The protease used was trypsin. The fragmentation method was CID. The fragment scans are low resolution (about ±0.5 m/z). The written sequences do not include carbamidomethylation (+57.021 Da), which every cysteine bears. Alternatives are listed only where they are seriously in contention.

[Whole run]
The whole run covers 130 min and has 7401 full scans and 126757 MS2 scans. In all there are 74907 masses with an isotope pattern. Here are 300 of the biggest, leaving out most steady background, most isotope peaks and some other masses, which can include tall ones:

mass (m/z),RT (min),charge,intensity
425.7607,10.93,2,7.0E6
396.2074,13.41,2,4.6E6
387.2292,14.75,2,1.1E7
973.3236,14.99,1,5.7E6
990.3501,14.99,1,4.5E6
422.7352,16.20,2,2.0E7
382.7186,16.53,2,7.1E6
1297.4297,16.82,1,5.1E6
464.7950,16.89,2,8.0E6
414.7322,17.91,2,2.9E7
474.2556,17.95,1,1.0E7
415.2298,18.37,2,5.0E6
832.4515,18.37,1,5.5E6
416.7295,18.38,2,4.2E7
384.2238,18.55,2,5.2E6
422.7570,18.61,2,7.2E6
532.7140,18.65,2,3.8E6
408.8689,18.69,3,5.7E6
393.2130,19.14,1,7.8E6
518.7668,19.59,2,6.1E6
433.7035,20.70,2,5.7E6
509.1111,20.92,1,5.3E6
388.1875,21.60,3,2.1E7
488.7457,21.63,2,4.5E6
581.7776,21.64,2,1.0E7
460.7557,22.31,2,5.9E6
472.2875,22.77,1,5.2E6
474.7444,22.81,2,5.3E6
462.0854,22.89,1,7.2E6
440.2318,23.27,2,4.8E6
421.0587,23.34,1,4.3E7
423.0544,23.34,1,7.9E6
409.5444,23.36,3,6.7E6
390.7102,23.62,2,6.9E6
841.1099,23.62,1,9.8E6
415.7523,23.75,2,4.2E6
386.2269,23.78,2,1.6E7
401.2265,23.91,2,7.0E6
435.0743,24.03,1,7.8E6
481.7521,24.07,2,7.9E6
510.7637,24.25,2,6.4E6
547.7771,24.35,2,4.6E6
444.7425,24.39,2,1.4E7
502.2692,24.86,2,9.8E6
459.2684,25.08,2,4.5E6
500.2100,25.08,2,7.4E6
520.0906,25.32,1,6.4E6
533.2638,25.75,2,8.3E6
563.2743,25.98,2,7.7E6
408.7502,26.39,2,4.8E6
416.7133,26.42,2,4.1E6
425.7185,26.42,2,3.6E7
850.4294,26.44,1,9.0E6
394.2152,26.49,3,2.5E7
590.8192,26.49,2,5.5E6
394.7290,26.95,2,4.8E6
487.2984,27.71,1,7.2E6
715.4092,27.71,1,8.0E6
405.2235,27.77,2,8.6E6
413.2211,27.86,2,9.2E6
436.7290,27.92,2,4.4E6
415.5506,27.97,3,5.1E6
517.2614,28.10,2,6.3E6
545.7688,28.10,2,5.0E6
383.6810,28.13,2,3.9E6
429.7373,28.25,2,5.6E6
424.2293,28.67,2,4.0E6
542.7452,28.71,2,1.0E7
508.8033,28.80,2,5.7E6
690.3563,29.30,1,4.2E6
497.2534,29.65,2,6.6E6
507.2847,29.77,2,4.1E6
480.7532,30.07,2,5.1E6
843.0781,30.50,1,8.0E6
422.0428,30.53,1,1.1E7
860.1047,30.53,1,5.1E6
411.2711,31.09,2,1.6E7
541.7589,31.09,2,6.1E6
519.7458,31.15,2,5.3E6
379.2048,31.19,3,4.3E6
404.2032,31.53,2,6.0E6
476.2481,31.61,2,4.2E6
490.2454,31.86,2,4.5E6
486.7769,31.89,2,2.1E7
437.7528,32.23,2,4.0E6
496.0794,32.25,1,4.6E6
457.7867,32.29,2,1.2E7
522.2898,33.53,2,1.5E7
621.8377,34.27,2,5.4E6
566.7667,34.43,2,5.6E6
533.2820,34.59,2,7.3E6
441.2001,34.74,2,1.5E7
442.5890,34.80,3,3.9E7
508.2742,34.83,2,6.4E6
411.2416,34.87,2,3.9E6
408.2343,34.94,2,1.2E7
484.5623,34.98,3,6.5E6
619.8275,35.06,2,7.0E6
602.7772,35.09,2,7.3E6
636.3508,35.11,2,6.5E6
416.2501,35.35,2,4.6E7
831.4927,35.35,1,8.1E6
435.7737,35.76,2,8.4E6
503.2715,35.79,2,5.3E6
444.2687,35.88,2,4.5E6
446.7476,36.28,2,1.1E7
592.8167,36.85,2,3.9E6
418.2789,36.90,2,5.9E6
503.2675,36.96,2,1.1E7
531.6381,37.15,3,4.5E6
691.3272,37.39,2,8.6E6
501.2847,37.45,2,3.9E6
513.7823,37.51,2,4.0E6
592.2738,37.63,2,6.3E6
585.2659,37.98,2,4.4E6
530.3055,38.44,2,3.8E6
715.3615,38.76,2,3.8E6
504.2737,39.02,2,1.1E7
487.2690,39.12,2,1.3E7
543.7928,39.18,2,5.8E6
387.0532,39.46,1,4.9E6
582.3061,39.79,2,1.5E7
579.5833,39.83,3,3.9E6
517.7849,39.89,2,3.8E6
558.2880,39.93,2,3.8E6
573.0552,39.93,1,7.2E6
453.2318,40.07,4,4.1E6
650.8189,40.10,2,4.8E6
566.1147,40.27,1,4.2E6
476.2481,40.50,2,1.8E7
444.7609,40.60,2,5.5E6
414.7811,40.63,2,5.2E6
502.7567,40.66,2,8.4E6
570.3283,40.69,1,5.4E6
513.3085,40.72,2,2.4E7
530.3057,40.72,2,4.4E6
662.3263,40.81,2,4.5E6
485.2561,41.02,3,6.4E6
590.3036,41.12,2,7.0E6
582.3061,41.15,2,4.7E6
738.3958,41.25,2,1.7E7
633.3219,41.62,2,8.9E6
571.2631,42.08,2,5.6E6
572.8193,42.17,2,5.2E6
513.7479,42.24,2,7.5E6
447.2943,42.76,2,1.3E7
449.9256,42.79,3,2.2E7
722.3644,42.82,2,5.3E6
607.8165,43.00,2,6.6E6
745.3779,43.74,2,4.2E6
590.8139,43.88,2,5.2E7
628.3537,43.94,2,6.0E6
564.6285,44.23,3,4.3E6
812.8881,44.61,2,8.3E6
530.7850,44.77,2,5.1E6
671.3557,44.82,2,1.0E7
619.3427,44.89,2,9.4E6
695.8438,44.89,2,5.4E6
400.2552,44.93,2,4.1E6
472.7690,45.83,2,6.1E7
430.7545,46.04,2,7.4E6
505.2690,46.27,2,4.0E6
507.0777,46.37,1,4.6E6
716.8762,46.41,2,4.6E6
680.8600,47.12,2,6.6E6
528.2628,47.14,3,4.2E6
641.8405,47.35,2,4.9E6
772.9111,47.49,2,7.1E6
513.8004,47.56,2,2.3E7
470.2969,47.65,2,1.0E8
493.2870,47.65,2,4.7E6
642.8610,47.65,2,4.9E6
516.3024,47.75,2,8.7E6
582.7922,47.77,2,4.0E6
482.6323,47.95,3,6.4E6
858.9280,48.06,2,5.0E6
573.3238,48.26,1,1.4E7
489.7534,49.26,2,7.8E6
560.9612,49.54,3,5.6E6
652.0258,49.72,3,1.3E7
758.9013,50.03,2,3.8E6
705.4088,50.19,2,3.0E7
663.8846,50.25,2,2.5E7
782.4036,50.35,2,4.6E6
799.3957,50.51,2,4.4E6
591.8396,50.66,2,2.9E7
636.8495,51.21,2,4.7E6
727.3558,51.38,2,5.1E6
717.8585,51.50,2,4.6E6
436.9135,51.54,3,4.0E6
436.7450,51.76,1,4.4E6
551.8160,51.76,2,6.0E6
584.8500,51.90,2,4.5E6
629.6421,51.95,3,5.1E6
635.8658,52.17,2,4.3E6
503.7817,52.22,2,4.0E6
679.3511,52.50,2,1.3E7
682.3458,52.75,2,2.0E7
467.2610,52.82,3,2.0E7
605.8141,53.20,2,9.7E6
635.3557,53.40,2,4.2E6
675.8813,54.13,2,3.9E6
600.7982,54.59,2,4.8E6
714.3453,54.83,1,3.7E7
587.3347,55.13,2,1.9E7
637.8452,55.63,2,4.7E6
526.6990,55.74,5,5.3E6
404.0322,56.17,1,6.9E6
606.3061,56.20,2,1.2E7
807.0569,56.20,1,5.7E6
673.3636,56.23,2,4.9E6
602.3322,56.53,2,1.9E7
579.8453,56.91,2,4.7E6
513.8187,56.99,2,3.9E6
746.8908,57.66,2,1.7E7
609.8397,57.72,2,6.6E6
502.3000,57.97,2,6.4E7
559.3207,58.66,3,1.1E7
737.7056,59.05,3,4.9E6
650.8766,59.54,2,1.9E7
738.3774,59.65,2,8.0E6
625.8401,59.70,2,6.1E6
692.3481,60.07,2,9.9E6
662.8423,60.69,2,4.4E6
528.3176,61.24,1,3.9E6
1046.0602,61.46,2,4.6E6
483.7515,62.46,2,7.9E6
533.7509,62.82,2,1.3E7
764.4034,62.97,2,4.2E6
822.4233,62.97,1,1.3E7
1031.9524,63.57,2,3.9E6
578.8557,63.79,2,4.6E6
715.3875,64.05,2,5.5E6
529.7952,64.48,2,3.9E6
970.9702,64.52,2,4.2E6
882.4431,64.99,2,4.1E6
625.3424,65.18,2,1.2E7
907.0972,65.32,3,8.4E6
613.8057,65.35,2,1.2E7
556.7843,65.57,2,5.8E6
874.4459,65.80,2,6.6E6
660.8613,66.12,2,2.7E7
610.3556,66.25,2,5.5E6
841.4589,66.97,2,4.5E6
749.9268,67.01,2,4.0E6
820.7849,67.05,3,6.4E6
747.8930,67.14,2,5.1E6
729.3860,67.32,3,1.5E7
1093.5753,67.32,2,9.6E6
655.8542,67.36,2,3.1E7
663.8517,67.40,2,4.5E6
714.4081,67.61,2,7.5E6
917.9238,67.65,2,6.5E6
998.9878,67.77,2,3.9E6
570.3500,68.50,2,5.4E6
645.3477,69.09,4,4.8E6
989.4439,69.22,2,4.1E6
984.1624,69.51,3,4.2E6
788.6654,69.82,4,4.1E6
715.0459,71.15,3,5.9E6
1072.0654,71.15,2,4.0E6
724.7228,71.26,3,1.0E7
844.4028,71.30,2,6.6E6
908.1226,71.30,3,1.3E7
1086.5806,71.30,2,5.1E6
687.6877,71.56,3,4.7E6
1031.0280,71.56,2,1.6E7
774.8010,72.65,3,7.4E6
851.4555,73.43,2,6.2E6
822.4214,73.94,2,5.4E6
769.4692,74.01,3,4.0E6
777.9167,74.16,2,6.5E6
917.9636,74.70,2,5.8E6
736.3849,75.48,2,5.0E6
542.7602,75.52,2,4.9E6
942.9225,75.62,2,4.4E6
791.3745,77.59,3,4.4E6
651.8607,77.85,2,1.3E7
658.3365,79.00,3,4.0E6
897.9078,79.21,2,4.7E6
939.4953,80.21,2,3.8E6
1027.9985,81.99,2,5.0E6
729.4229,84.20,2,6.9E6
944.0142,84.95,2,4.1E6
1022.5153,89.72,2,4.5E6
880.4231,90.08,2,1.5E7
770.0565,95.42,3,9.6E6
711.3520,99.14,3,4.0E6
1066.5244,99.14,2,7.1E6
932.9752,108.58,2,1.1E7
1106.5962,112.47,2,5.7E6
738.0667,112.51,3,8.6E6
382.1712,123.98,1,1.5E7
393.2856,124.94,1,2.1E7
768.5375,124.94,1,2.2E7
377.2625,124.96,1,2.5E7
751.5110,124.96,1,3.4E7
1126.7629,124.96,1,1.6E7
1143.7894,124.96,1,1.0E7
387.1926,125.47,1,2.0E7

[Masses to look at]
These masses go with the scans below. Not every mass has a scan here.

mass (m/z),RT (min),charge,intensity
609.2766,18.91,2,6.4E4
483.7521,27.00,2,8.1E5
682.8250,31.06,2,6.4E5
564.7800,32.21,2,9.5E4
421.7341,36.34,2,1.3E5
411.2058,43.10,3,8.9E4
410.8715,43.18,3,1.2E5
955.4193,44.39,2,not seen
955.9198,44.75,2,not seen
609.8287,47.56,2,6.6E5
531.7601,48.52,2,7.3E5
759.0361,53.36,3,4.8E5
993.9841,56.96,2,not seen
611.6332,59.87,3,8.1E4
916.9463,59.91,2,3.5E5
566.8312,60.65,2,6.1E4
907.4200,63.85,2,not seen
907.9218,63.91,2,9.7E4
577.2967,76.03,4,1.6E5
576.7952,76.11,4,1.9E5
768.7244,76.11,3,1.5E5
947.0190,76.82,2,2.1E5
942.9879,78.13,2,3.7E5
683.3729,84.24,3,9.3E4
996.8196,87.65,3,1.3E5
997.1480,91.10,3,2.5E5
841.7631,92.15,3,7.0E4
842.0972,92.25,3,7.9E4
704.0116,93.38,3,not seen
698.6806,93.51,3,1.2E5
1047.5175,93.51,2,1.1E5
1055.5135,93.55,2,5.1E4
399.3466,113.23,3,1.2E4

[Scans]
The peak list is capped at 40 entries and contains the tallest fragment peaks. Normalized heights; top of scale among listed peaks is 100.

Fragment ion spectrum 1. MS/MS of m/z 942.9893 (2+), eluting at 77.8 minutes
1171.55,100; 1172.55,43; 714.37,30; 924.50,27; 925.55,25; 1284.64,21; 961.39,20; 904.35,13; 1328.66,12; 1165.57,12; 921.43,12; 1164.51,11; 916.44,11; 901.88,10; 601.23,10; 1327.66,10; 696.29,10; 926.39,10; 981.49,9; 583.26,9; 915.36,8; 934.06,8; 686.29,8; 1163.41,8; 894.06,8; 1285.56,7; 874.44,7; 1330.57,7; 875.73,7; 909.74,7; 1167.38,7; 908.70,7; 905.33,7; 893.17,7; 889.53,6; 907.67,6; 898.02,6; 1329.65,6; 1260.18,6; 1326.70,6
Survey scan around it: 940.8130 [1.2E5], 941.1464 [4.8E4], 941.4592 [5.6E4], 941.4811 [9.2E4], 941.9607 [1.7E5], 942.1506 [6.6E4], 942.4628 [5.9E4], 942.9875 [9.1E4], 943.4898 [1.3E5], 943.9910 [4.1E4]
Peak labels: b6-H2O (583.26), b6 (601.23), a7 (686.29), b7-H2O (696.29), b7 (714.37), y7 (904.35), y7 M+1 (905.33), b9 (924.50), precursor-H2O++ (934.06), y8 (961.39), b10 (981.49), y10 (1171.55), y10 M+1 (1172.55), y11 (1284.64), y11 M+1 (1285.56)
Rank 1: SGVEEVLPLGPLNEFER (90%)

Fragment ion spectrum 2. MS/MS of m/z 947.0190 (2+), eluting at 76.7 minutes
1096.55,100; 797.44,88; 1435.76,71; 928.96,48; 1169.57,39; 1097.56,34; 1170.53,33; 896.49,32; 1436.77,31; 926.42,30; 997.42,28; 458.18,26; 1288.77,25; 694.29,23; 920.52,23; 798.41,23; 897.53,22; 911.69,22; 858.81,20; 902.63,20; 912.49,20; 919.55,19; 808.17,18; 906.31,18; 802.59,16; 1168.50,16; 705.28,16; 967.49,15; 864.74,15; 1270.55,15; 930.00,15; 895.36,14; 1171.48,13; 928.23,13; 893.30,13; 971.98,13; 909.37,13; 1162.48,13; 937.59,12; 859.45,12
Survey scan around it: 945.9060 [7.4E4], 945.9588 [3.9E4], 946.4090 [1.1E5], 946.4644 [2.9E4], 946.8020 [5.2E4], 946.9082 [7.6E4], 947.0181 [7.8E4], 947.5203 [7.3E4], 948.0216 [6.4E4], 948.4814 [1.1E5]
Peak labels: y5 (458.18), y8 (797.44), y8 M+1 (798.41), b10 (896.49), b10 M+1 (897.53), y9-NH3 (909.37), y9 (926.42), b11 (967.49), y10 (997.42), b12 (1096.55), b12 M+1 (1097.56), b14-H2O (1288.77), b15 (1435.76), b15 M+1 (1436.77)
Rank 1: VVVLNSGGGIAEPLEPALSA (60%)

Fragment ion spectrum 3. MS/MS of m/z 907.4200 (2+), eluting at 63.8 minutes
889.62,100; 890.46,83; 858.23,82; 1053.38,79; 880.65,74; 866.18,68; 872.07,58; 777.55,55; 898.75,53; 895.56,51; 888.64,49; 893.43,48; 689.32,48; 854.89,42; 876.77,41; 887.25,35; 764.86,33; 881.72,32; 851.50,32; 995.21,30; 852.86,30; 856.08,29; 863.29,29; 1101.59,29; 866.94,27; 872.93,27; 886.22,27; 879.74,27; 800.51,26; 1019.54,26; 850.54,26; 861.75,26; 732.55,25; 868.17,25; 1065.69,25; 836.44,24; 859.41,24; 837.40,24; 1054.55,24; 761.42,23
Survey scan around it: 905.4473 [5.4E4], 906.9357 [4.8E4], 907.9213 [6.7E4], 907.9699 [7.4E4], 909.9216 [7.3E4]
Peak labels: y6 (689.32), b6 (761.42), y13++ (777.55), y7 (836.44), y8 (893.43), precursor-H2O++ (898.75), y9 (1053.38), y9 M+1 (1054.55)
Rank 1: IFICNLCGFSNDTPR (90%)

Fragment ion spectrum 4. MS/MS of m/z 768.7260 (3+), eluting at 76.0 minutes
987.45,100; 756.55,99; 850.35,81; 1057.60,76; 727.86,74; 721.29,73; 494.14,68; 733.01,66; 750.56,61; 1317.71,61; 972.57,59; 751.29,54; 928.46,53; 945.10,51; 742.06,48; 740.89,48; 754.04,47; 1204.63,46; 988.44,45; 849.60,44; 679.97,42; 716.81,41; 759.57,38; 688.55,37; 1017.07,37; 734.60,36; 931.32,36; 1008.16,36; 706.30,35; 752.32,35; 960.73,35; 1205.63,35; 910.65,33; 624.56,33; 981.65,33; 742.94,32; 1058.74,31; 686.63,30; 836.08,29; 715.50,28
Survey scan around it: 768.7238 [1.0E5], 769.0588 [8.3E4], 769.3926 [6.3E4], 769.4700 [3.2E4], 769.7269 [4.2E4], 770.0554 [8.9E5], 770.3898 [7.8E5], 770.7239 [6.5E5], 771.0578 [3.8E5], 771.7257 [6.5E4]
Peak labels: y10++ (624.56), y6 (721.29), b12++ (727.86), b14++ (849.60), y7 (850.35), b8 (928.46), b15++ (931.32), y16++ (960.73), b16++ (981.65), y8 (987.45), y8 M+1 (988.44), b17++ (1017.07), b9 (1057.60), b9 M+1 (1058.74), b10 (1204.63), b10 M+1 (1205.63), b11 (1317.71)
Rank 1: RLDISTLEEFIHENYTAPR (99%)

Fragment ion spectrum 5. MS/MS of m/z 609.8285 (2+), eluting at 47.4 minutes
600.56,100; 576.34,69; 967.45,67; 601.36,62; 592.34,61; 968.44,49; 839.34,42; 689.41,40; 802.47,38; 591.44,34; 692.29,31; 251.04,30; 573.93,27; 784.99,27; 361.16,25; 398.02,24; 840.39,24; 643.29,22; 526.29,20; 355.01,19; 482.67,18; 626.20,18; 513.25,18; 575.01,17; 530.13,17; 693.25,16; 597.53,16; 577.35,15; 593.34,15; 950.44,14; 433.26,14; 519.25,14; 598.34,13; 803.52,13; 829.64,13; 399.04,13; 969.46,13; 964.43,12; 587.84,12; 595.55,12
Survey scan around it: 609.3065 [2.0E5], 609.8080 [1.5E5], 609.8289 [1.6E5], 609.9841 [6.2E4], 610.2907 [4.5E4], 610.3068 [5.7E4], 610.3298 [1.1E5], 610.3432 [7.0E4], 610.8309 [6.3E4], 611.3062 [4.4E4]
Peak labels: b5-NH3 (513.25), y5 (519.25), b5 (530.13), y6 (576.34), y6 M+1 (577.35), precursor-H2O++ (600.56), b6-NH3 (626.20), b6 (643.29), y7 (689.41), y8 (802.47), y8 M+1 (803.52), b10-H2O (967.45), b10-H2O M+1 (968.44)
Rank 1: GNNMLLGSVVSK (90%)

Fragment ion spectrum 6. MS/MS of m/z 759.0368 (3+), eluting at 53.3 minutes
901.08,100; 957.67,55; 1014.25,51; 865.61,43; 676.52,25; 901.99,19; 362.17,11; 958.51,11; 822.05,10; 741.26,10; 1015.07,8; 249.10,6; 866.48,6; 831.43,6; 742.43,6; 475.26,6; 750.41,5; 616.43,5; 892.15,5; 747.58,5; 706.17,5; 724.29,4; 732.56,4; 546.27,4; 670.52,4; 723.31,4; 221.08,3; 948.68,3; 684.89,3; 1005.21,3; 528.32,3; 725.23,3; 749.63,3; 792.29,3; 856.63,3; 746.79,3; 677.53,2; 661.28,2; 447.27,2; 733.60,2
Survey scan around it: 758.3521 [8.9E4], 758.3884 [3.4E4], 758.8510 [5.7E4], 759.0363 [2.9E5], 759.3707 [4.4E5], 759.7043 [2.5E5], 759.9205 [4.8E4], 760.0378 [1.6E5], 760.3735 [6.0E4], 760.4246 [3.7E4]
Peak labels: a2 (221.08), b2 (249.10), b3 (362.17), a4 (447.27), b4 (475.26), b5-H2O (528.32), b5 (546.27), y10++ (616.43), y17+++ or y11-NH3++ (676.52), y11++ (684.89), y6 (792.29), y13++ (822.05), y14++ (865.61), y15++ (901.08), y16++ (957.67), y17++ (1014.25)
Rank 1: TFLIASNCHPQTIDICQTR (99%)

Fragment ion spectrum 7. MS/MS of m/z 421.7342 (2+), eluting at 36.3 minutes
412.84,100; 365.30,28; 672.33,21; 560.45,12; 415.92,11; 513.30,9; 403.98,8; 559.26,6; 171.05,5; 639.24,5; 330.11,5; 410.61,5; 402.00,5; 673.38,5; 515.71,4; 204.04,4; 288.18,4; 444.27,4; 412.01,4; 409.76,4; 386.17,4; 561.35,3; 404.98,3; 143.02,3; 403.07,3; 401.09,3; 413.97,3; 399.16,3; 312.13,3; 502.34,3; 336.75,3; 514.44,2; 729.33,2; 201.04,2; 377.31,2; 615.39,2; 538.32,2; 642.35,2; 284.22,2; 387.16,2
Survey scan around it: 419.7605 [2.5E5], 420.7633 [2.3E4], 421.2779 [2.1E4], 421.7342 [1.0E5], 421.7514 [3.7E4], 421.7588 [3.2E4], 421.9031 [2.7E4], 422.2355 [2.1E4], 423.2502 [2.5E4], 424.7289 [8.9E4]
Peak labels: b2 (201.04), y2 (204.04), b3-H2O (312.13), b3 (330.11), y7++ (365.30), precursor-H2O++ (412.84), y5 (513.30), y5 M+1 (514.44), b6 (639.24), y6 (642.35), y7 (729.33)
Rank 1: (ac)-ASEPVIGK (50%); or (ac)-ASEPVLGK (50%)
I/L variants: identical fragment masses.

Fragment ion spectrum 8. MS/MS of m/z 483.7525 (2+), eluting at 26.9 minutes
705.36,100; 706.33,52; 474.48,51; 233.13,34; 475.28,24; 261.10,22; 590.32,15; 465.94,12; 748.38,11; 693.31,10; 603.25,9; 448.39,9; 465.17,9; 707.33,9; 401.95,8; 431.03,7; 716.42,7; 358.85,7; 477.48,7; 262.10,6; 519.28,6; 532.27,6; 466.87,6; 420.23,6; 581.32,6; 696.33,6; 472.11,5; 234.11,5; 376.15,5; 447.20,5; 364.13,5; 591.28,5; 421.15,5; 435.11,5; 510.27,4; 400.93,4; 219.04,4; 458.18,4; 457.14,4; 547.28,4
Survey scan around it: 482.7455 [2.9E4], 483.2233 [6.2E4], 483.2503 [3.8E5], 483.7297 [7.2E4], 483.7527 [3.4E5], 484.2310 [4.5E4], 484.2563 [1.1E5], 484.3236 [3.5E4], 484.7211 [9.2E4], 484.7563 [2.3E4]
Peak labels: b2 (219.04), y2 (262.10), y4 (420.23), precursor-H2O++ (474.48), a6 (519.28), b6 (547.28), y6 (590.32), y6 M+1 (591.28), b8 (705.36), b8 M+1 (706.33), y8 (748.38)
Rank 1: FASAGLASSR (85%)

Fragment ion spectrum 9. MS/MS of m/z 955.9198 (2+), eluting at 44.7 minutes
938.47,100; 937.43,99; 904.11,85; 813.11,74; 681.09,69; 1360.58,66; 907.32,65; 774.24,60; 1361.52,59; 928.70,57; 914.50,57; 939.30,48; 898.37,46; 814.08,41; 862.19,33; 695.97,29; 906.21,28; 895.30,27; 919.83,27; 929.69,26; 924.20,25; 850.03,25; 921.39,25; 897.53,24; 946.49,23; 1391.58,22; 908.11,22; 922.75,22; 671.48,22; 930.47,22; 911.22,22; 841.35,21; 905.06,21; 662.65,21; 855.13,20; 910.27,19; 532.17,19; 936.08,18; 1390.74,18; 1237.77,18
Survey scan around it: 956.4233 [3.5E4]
Peak labels: b4-H2O (532.17), y15++ (681.09), y16++ (774.24), y9 (862.19), precursor-H2O++ (946.49), y15 (1360.58), y15 M+1 (1361.52)
Rank 1: FESWPAGTATGNSGAEDGR selected as M+1 (60%)

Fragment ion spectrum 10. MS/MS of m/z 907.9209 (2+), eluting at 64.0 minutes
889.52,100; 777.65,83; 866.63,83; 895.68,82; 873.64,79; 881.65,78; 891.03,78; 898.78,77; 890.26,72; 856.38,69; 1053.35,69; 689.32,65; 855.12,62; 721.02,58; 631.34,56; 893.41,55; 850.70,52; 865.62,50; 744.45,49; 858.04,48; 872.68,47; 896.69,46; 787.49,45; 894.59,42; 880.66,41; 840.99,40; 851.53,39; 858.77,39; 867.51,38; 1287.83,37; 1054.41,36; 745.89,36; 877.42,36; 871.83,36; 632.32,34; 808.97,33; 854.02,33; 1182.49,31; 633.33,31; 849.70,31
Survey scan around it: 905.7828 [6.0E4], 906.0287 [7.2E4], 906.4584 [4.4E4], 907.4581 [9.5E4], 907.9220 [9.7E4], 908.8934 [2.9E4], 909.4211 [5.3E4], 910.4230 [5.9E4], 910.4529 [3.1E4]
Peak labels: y6 (689.32), y12++ (721.02), y8 (893.41), precursor-H2O++ (898.78), y9 (1053.35), y9 M+1 (1054.41)
Rank 1: IFICNLCGFSNDTPR selected as M+1 (75%)

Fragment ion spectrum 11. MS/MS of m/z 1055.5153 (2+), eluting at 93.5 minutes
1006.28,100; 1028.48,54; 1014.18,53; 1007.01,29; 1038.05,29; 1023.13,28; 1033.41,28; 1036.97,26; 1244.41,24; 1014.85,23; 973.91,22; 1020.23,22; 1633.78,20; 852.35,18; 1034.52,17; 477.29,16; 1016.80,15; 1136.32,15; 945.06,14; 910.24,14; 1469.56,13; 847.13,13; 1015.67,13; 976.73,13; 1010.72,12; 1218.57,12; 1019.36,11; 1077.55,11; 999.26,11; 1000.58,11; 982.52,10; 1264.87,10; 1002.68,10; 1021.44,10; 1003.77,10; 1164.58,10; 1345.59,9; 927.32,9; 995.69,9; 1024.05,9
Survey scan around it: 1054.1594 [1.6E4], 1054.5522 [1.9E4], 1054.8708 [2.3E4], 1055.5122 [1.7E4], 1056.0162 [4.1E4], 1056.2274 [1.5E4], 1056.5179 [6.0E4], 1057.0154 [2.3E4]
Peak labels: y4 (477.29), y9 (1033.41), y9 M+1 (1034.52), b10 (1077.55), y10 (1164.58), y11-NH3 (1218.57), y13 (1469.56), b15 (1633.78)
Rank 1: DLILSVM(ox)SAMGEEQICAVK (85%)

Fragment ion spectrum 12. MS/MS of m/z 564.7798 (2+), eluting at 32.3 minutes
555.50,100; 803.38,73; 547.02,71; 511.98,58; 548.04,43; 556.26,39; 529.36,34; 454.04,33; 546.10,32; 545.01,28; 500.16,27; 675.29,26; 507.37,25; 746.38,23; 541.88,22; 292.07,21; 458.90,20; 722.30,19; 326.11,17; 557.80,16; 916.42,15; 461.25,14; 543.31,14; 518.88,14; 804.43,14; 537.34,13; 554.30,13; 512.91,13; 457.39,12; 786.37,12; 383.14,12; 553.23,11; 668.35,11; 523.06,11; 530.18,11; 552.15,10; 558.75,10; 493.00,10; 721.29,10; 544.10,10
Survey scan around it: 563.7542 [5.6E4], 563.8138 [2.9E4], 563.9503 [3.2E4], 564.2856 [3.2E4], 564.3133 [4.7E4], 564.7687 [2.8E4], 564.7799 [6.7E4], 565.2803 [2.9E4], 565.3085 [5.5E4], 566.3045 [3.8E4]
Peak labels: b3 (326.11), b4 (383.14), y9++ (458.90), y4 (461.25), y10++ (507.37), precursor-H2O++ (555.50), b7 (668.35), y6 (675.29), y7 (746.38), y8-NH3 (786.37), y8 (803.38), y8 M+1 (804.43), y9 (916.42)
Rank 1: DPLGADVGEQK (99%)

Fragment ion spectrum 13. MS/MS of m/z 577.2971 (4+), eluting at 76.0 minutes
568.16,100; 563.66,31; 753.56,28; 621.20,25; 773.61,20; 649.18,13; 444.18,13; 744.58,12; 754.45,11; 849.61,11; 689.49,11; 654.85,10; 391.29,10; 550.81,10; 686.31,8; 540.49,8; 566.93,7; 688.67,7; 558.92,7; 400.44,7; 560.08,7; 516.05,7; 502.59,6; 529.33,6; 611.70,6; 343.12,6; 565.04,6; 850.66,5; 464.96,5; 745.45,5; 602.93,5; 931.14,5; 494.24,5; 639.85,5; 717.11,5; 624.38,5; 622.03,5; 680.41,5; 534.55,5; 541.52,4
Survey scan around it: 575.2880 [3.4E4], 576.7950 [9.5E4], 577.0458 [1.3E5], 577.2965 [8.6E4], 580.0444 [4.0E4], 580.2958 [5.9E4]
Peak labels: y3 (343.12), y4 (444.18), b8++ (464.96), y8++ (494.24), b9++ (529.33), y13+++ (540.49), y9++ (550.81), y14-H2O+++ or b5-NH3 (568.16), b15+++ (621.20), y10++ (624.38), b16+++ (654.85), b6 (686.31), y12-H2O++ (744.58), y12++ (753.56), b14++ (849.61), b15++ (931.14)
Rank 1: RLDISTLEEFIHENYTAPR selected as M+2 (99%)

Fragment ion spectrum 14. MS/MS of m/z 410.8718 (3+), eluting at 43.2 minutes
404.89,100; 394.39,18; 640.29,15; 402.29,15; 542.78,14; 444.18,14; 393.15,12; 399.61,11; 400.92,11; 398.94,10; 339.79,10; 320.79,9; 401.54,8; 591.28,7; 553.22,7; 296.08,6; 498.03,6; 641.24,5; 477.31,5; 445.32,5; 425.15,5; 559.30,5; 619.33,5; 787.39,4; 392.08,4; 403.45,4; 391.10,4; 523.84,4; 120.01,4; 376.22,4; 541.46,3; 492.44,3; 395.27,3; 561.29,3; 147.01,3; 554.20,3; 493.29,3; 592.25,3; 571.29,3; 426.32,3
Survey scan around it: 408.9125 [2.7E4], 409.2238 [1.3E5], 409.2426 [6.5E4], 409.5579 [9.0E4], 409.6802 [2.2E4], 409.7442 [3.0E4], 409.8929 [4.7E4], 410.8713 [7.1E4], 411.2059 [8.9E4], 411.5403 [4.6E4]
Peak labels: imm. F (120.01), y1 (147.01), y5++ (320.79), b6++ (339.79), y6++ (394.39), precursor-H2O+++ (404.89), y3 (425.15), b4 (444.18), b4 M+1 (445.32), b8++ (477.31), b9++ or y9-H2O++ (542.78), y4 (553.22), y4 M+1 (554.20), b5 (591.28), b5 M+1 (592.25), y5 (640.29), y5 M+1 (641.24), y6 (787.39)
Rank 1: KSPMFSQFMK (99%)

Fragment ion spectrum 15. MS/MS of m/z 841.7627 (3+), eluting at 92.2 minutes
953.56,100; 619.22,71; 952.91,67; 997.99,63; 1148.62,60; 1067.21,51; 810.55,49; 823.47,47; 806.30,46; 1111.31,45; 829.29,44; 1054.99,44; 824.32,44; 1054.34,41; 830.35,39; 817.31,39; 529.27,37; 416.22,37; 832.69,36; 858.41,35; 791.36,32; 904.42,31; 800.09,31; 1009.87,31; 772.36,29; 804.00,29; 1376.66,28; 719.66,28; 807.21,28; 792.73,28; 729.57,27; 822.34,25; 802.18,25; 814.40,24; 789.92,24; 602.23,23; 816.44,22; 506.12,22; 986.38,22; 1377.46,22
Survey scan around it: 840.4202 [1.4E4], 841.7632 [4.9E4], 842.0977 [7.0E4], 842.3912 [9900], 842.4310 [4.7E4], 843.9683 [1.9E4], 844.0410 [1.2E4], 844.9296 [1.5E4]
Peak labels: y3 (416.22), b4 (506.12), y4 (529.27), b5-NH3 (602.23), b5 (619.22), y6 (729.57), y13++ (810.55), b7 (817.31), y7 (858.41), b8 or y15++ (904.42), y16++ (952.91), y8 (986.38), b17++ (997.99), y17++ (1009.87), b18++ (1054.99), y18++ (1067.21), b19++ (1111.31), y19++ (1148.62), y11-NH3 (1376.66), y11-NH3 M+1 (1377.46)
Rank 1: NLYDLPTSPEFLFQEEALLQR (99%)

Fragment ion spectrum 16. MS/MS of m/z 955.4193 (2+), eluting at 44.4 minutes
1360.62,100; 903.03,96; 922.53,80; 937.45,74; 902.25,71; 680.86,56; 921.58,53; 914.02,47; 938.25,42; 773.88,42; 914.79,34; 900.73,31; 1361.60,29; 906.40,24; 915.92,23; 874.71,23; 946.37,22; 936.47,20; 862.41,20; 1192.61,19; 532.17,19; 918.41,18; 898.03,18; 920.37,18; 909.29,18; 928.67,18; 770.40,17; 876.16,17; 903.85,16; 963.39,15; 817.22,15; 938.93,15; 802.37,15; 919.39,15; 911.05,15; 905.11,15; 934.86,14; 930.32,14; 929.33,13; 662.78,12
Peak labels: b4-H2O (532.17), y15++ (680.86), y16++ (773.88), y9 (862.41), b9-H2O (929.33), y10 (963.39), y13 (1192.61), y15 (1360.62), y15 M+1 (1361.60)
Rank 1: FESWPAGTATGNSGAEDGR (90%)

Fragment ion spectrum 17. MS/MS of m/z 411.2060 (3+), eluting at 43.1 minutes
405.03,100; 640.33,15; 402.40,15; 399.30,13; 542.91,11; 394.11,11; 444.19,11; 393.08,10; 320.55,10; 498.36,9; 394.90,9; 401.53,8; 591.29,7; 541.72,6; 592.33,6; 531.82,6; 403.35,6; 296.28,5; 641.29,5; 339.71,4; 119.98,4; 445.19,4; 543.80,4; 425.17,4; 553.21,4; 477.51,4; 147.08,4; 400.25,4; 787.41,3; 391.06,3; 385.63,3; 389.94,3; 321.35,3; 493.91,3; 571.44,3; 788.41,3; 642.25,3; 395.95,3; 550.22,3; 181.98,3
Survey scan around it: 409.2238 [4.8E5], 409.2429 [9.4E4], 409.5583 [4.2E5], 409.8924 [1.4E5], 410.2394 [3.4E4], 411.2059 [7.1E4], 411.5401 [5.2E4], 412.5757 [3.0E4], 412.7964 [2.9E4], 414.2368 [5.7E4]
Peak labels: imm. F (119.98), y1 (147.08), y5++ (320.55), b6++ (339.71), y6++ (394.11), precursor-H2O+++ (405.03), y3 (425.17), b4 (444.19), b4 M+1 (445.19), b9++ or y9-H2O++ (542.91), y4 (553.21), b5 (591.29), y5 (640.33), y5 M+1 (641.29), y6 (787.41)
Rank 1: KSPMFSQFMK selected as M+1 (99%)

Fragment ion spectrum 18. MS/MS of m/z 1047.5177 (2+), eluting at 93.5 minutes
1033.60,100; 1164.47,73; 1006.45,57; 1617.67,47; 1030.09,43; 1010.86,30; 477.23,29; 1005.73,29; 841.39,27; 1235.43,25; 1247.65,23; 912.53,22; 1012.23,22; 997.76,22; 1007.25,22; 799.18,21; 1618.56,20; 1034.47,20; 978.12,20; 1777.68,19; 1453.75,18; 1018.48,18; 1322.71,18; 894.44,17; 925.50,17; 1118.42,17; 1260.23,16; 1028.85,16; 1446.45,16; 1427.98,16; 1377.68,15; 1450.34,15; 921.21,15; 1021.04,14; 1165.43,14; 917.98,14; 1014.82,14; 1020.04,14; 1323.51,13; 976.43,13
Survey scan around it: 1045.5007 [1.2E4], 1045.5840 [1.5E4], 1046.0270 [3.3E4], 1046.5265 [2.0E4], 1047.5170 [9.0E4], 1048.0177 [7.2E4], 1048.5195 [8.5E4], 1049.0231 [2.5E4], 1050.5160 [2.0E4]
Relative to scan 11, this peptide measures about 16.00 Da lighter. Shared peaks include scan 11's y4, y9 and y10. Shifted by that mass: that scan's b15 to 1617.67, y13 to 1453.75.
Peak labels: y4 (477.23), b8-H2O (841.39), b9-H2O (912.53), y8 (976.43), y9 (1033.60), y9 M+1 (1034.47), b11 (1118.42), y10 (1164.47), y10 M+1 (1165.43), y11 (1235.43), b12 (1247.65), y12 (1322.71), y12 M+1 (1323.51), y13 (1453.75), b15 (1617.67), b15 M+1 (1618.56), b16 (1777.68)
Rank 1: DLILSVMSAMGEEQICAVK (99%)

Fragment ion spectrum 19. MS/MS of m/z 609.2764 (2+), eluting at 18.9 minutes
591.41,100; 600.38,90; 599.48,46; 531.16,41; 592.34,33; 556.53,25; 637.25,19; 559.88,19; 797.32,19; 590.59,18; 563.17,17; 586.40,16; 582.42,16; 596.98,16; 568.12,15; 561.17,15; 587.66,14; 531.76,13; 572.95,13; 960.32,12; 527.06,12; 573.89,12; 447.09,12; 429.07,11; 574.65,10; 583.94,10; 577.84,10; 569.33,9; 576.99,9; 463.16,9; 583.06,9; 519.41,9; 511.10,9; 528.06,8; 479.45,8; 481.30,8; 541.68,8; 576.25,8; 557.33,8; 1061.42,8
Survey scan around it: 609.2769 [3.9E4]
Peak labels: y10++ (531.16), b5-H2O or y6-NH3 (563.17), precursor-H2O++ (600.38), y7 (637.25), y8 (797.32), y9 (960.32), y10 (1061.42)
Rank 1: GVTYCGSSATSK (90%)

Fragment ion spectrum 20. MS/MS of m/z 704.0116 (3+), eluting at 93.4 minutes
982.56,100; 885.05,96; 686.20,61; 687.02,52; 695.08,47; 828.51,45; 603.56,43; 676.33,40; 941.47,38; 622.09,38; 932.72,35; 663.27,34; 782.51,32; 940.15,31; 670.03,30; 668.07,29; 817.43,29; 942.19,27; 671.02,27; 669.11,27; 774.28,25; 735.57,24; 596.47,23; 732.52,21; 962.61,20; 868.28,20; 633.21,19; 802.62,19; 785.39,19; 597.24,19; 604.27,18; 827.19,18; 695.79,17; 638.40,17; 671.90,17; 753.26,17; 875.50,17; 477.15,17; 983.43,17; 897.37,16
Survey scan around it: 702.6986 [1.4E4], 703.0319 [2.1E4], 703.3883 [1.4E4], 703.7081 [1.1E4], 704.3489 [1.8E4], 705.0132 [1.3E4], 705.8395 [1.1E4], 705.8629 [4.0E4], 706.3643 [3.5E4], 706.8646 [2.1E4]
Peak labels: y4 (477.15), y13++ (735.57), b15++ (817.43), y15++ (828.51), b8 (875.50), y16++ (885.05), b16++ (897.37), y17++ (941.47), b18++ (982.56)
Rank 1: DLILSVM(ox)SAMGEEQICAVK (45%); or DLILSVMSAM(ox)GEEQICAVK (40%)
Same sequence; the site is what is uncertain.

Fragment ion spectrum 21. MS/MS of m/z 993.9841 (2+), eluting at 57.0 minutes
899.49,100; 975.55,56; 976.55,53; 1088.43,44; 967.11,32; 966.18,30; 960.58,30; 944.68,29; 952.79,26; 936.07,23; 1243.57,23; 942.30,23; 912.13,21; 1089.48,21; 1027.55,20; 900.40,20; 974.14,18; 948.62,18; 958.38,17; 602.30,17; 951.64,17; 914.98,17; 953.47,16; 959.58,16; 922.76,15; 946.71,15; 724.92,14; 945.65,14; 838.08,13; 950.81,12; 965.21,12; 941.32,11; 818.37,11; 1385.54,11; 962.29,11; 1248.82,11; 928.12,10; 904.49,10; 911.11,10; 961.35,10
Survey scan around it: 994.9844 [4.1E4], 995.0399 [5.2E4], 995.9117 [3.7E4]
Peak labels: y6 (602.30), y9 (899.49), y9 M+1 (900.40), b9-H2O (942.30), y18++ (958.38), b9 (960.58), y10 (1027.55), b10 (1088.43), b10 M+1 (1089.48), y12 (1243.57), b13 (1385.54)
Rank 1: ALDISDESEQPAEASVLGR (90%)

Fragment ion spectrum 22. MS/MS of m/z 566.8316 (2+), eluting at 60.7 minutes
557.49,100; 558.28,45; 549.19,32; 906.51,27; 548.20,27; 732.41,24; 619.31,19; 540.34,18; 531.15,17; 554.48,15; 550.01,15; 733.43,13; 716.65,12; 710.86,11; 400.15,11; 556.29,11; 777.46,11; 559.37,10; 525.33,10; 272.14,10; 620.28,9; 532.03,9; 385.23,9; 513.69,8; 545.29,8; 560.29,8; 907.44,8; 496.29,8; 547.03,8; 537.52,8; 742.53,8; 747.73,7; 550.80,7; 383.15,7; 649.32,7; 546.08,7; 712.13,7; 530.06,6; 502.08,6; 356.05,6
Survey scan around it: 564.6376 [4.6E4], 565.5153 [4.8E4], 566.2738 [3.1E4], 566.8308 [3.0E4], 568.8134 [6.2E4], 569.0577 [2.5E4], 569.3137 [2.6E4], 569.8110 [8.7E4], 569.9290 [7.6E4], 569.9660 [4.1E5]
Peak labels: y2 (272.14), b4-NH3 (383.15), y3 (385.23), b4 (400.15), b5-NH3 (496.29), y4 (548.20), a6 (556.29), precursor-H2O++ (557.49), y5 (619.31), y5 M+1 (620.28), y6 (732.41), y6 M+1 (733.43)
Rank 1: QTGILAYIPR selected as M+1 (99%)

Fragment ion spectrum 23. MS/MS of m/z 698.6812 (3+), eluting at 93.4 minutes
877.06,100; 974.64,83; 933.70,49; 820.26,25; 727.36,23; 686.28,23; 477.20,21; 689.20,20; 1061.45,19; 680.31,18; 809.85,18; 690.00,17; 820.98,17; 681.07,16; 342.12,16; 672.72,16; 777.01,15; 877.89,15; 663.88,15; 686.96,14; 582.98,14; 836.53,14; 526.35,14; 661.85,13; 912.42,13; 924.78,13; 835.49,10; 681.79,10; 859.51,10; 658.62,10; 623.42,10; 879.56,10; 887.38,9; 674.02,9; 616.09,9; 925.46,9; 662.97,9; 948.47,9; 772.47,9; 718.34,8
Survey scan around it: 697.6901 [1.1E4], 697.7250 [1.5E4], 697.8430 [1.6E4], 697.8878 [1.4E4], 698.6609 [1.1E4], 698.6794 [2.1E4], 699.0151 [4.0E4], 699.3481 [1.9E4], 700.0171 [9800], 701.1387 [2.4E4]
Peak labels: b3 (342.12), y4 (477.20), y10++ (582.98), y12++ (661.85), y6 (718.34), y13++ (727.36), b7 (772.47), y14++ (777.01), y15++ (820.26), b8 (859.51), y16++ (877.06), b9-H2O (912.42), y17++ (933.70), b18++ (974.64), b10 (1061.45)
Rank 1: DLILSVMSAMGEEQICAVK (99%)

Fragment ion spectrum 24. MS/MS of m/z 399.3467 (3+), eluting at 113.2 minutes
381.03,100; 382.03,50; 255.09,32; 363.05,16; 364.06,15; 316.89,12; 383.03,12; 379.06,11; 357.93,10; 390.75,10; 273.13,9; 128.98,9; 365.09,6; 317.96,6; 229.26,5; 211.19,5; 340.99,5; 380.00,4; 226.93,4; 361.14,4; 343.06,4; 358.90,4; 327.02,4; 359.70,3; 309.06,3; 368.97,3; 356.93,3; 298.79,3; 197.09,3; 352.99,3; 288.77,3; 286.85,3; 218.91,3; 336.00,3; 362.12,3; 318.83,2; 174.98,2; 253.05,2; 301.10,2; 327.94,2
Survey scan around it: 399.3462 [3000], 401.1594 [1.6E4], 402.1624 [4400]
Peak labels: nothing assigned
Rank 1: unidentified

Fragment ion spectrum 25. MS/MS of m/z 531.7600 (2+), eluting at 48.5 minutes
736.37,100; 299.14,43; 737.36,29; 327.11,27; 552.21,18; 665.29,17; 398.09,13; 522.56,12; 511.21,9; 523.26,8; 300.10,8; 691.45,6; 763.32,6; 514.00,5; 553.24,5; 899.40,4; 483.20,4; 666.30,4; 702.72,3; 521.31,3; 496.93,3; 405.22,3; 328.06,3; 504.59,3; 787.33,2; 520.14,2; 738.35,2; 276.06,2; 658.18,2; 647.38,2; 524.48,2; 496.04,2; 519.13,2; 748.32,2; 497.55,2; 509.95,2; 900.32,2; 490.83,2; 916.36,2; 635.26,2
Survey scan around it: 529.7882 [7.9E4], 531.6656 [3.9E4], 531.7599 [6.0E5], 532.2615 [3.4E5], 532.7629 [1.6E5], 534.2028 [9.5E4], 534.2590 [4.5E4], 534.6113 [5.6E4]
Peak labels: y2 (276.06), a2 (299.14), b2 (327.11), b3 (398.09), y3 (405.22), a4 (483.20), b4 (511.21), precursor-H2O++ (522.56), y4 (552.21), y4 M+1 (553.24), y5-H2O (647.38), b5 (658.18), y5 (665.29), y5 M+1 (666.30), y6 (736.37), y6 M+1 (737.36), b6 (787.33), y7 (899.40), y7 M+1 (900.32), b7 (916.36)
Rank 1: YYAIFEEK (99%)

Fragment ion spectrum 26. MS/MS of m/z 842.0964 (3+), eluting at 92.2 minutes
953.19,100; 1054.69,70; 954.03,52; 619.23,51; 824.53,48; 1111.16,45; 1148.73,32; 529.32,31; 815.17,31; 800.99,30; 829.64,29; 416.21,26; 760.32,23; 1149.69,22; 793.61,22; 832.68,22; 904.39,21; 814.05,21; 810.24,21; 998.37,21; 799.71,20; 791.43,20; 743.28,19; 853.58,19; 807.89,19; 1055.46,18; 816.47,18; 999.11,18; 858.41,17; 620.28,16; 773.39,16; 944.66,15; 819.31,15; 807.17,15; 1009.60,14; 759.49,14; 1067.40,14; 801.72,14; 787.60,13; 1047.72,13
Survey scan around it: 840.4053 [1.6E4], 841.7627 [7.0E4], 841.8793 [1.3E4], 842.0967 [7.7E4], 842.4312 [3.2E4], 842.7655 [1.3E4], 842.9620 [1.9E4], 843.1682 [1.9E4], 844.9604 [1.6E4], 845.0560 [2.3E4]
Peak labels: y3 (416.21), y4 (529.32), b5 (619.23), b5 M+1 (620.28), b13-H2O++ (760.32), y13++ (810.24), b14-H2O++ (824.53), y7 (858.41), b8 or y15++ (904.39), y16++ (953.19), b17++ (998.37), y17++ (1009.60), b18++ (1054.69), y18++ (1067.40), b19++ (1111.16), y19++ (1148.73)
Rank 1: NLYDLPTSPEFLFQEEALLQR selected as M+1 (90%)

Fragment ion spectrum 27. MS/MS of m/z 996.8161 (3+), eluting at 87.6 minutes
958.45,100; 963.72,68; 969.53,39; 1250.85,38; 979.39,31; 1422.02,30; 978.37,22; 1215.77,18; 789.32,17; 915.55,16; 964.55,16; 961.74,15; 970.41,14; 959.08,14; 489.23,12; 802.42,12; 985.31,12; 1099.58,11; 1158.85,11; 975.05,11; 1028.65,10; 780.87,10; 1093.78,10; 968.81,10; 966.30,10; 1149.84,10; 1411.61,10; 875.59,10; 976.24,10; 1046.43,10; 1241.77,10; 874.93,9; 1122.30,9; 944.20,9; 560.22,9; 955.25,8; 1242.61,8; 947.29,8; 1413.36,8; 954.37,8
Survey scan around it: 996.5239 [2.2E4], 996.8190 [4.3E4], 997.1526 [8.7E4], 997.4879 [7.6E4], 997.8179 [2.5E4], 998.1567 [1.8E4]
Peak labels: y4 (489.23), y5 (560.22), y14++ (789.32), y7 (802.42), y16++ (874.93), y8 (915.55), y18-H2O++ (979.39), b20-H2O++ or y9-H2O (1028.65), y9 (1046.43), y20++ (1093.78), a11 (1099.58), y21++ (1122.30), b22++ (1158.85), b24-H2O++ (1241.77), b24++ (1250.85), b14 (1411.61), b27++ (1422.02)
Rank 1: LMNGDNTGPINIGNPGEFTMLELAENVK (90%)

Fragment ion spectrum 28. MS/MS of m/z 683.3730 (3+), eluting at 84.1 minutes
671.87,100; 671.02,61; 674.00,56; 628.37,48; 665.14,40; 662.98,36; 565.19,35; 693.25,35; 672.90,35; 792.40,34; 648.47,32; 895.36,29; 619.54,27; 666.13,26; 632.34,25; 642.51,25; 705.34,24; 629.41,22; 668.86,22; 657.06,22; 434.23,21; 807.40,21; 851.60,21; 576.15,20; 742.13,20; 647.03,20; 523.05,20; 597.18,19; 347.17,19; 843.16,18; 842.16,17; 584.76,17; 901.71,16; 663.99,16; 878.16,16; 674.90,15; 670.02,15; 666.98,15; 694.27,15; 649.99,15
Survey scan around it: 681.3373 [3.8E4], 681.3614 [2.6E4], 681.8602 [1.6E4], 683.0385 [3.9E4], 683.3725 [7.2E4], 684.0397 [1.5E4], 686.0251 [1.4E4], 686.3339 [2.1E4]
Peak labels: y3 (347.17), y4 (434.23), y5 (565.19), b11-H2O++ (619.54), b11++ (628.37), b12-H2O++ (668.86), y12++ (671.87), y6 (693.25), y6 M+1 (694.27), b6 (705.34), b13++ (742.13), y7 (792.40), b14++ (807.40), b15-H2O++ (842.16)
Rank 1: LNTQTFPILNIVQMSATR selected as M+1 (90%)

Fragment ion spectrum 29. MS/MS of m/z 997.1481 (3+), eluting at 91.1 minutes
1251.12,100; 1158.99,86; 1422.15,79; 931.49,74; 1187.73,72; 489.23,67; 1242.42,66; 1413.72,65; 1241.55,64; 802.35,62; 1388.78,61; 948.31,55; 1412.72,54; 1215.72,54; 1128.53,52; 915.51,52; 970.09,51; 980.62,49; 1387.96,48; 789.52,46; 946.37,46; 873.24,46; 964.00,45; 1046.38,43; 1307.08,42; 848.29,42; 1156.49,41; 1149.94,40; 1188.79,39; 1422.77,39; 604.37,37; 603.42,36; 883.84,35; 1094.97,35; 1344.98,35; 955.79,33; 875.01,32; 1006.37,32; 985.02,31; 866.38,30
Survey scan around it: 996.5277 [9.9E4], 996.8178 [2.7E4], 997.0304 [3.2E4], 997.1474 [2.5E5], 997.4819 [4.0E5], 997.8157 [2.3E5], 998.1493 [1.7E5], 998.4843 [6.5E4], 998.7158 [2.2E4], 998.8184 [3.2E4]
Peak labels: y4 (489.23), y14++ (789.52), y7 (802.35), b17++ (848.29), y16++ (875.01), y8 (915.51), y17++ (931.49), y9 (1046.38), b21++ (1094.97), b11 (1128.53), b22++ (1158.99), b23++ (1215.72), b12 (1241.55), b24++ (1251.12), b14 (1412.72), b27++ (1422.15)
Rank 1: LMN(deam)GDNTGPINIGNPGEFTMLELAENVK (45%); or LMNGDNTGPIN(deam)IGNPGEFTMLELAENVK (30%); or LMNGDN(deam)TGPINIGNPGEFTMLELAENVK (10%)
Same sequence; the site is what is uncertain.

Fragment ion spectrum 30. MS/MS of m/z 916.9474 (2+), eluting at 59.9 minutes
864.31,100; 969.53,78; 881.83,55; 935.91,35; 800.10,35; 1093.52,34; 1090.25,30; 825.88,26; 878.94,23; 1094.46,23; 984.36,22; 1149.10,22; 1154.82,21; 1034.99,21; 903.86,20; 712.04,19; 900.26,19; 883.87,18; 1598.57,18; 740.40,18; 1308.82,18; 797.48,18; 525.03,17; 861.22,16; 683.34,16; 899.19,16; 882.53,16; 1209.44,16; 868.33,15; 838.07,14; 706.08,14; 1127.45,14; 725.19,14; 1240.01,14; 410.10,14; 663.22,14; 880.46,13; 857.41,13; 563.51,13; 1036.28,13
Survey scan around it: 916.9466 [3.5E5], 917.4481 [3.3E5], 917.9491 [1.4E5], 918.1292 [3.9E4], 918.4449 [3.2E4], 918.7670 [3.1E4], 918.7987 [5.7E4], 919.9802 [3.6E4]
Peak labels: b6 (740.40), y9 (864.31), b8-H2O (880.46), b9 (969.53), y12 (1093.52), y12 M+1 (1094.46), b11 (1127.45), b16 (1598.57)
Rank 1: LQQQELSAASASAEALSE (90%)

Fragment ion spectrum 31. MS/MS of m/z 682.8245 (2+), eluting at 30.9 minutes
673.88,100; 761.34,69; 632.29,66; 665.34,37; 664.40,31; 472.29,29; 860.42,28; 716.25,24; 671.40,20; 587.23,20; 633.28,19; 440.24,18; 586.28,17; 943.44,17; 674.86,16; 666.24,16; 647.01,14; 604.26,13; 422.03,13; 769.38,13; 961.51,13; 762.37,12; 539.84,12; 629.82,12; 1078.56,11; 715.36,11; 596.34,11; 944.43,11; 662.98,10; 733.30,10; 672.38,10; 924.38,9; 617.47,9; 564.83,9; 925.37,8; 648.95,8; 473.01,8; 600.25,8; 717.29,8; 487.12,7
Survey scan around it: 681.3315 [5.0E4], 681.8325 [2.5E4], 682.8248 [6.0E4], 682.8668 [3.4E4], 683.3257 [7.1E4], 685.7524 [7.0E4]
Peak labels: b5-H2O (487.12), b6-H2O (586.28), b6-NH3 (587.23), y12-H2O++ (600.25), b6 (604.26), y6 (632.29), y6 M+1 (633.28), precursor-H2O++ (673.88), b7-H2O (715.36), b7-NH3 (716.25), b7-NH3 M+1 (717.29), b7 (733.30), y7 (761.34), y7 M+1 (762.37), y8 (860.42), y9-H2O (943.44), y9 (961.51)
Rank 1: FAANTVEPSDGTR (90%)

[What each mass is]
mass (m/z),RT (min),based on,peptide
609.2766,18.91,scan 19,GVTYCGSSATSK
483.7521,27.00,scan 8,FASAGLASSR
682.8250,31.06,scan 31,FAANTVEPSDGTR
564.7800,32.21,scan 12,DPLGADVGEQK
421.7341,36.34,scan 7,(ac)-ASEPVIGK (I or L uncertain)
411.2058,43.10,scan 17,KSPMFSQFMK selected as M+1
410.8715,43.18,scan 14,KSPMFSQFMK
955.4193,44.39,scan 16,FESWPAGTATGNSGAEDGR
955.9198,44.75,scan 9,FESWPAGTATGNSGAEDGR selected as M+1 (uncertain)
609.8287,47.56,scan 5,GNNMLLGSVVSK
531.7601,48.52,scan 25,YYAIFEEK
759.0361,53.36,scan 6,TFLIASNCHPQTIDICQTR
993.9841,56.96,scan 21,ALDISDESEQPAEASVLGR
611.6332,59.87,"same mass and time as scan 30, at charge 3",LQQQELSAASASAEALSE
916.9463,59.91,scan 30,LQQQELSAASASAEALSE
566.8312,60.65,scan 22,QTGILAYIPR selected as M+1
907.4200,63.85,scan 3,IFICNLCGFSNDTPR
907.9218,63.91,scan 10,IFICNLCGFSNDTPR selected as M+1 (uncertain)
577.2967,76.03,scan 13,RLDISTLEEFIHENYTAPR selected as M+2
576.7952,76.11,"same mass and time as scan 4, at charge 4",RLDISTLEEFIHENYTAPR
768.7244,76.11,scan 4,RLDISTLEEFIHENYTAPR
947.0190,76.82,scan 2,VVVLNSGGGIAEPLEPALSA (uncertain)
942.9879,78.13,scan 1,SGVEEVLPLGPLNEFER
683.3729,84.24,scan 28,LNTQTFPILNIVQMSATR selected as M+1
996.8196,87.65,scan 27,LMNGDNTGPINIGNPGEFTMLELAENVK
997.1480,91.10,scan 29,LMN(deam)GDNTGPINIGNPGEFTMLELAENVK (site uncertain)
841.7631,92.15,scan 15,NLYDLPTSPEFLFQEEALLQR
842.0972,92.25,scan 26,NLYDLPTSPEFLFQEEALLQR selected as M+1
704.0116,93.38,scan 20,DLILSVM(ox)SAMGEEQICAVK (site uncertain)
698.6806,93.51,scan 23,DLILSVMSAMGEEQICAVK
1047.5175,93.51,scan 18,DLILSVMSAMGEEQICAVK
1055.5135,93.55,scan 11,DLILSVM(ox)SAMGEEQICAVK
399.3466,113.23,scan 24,unlabelled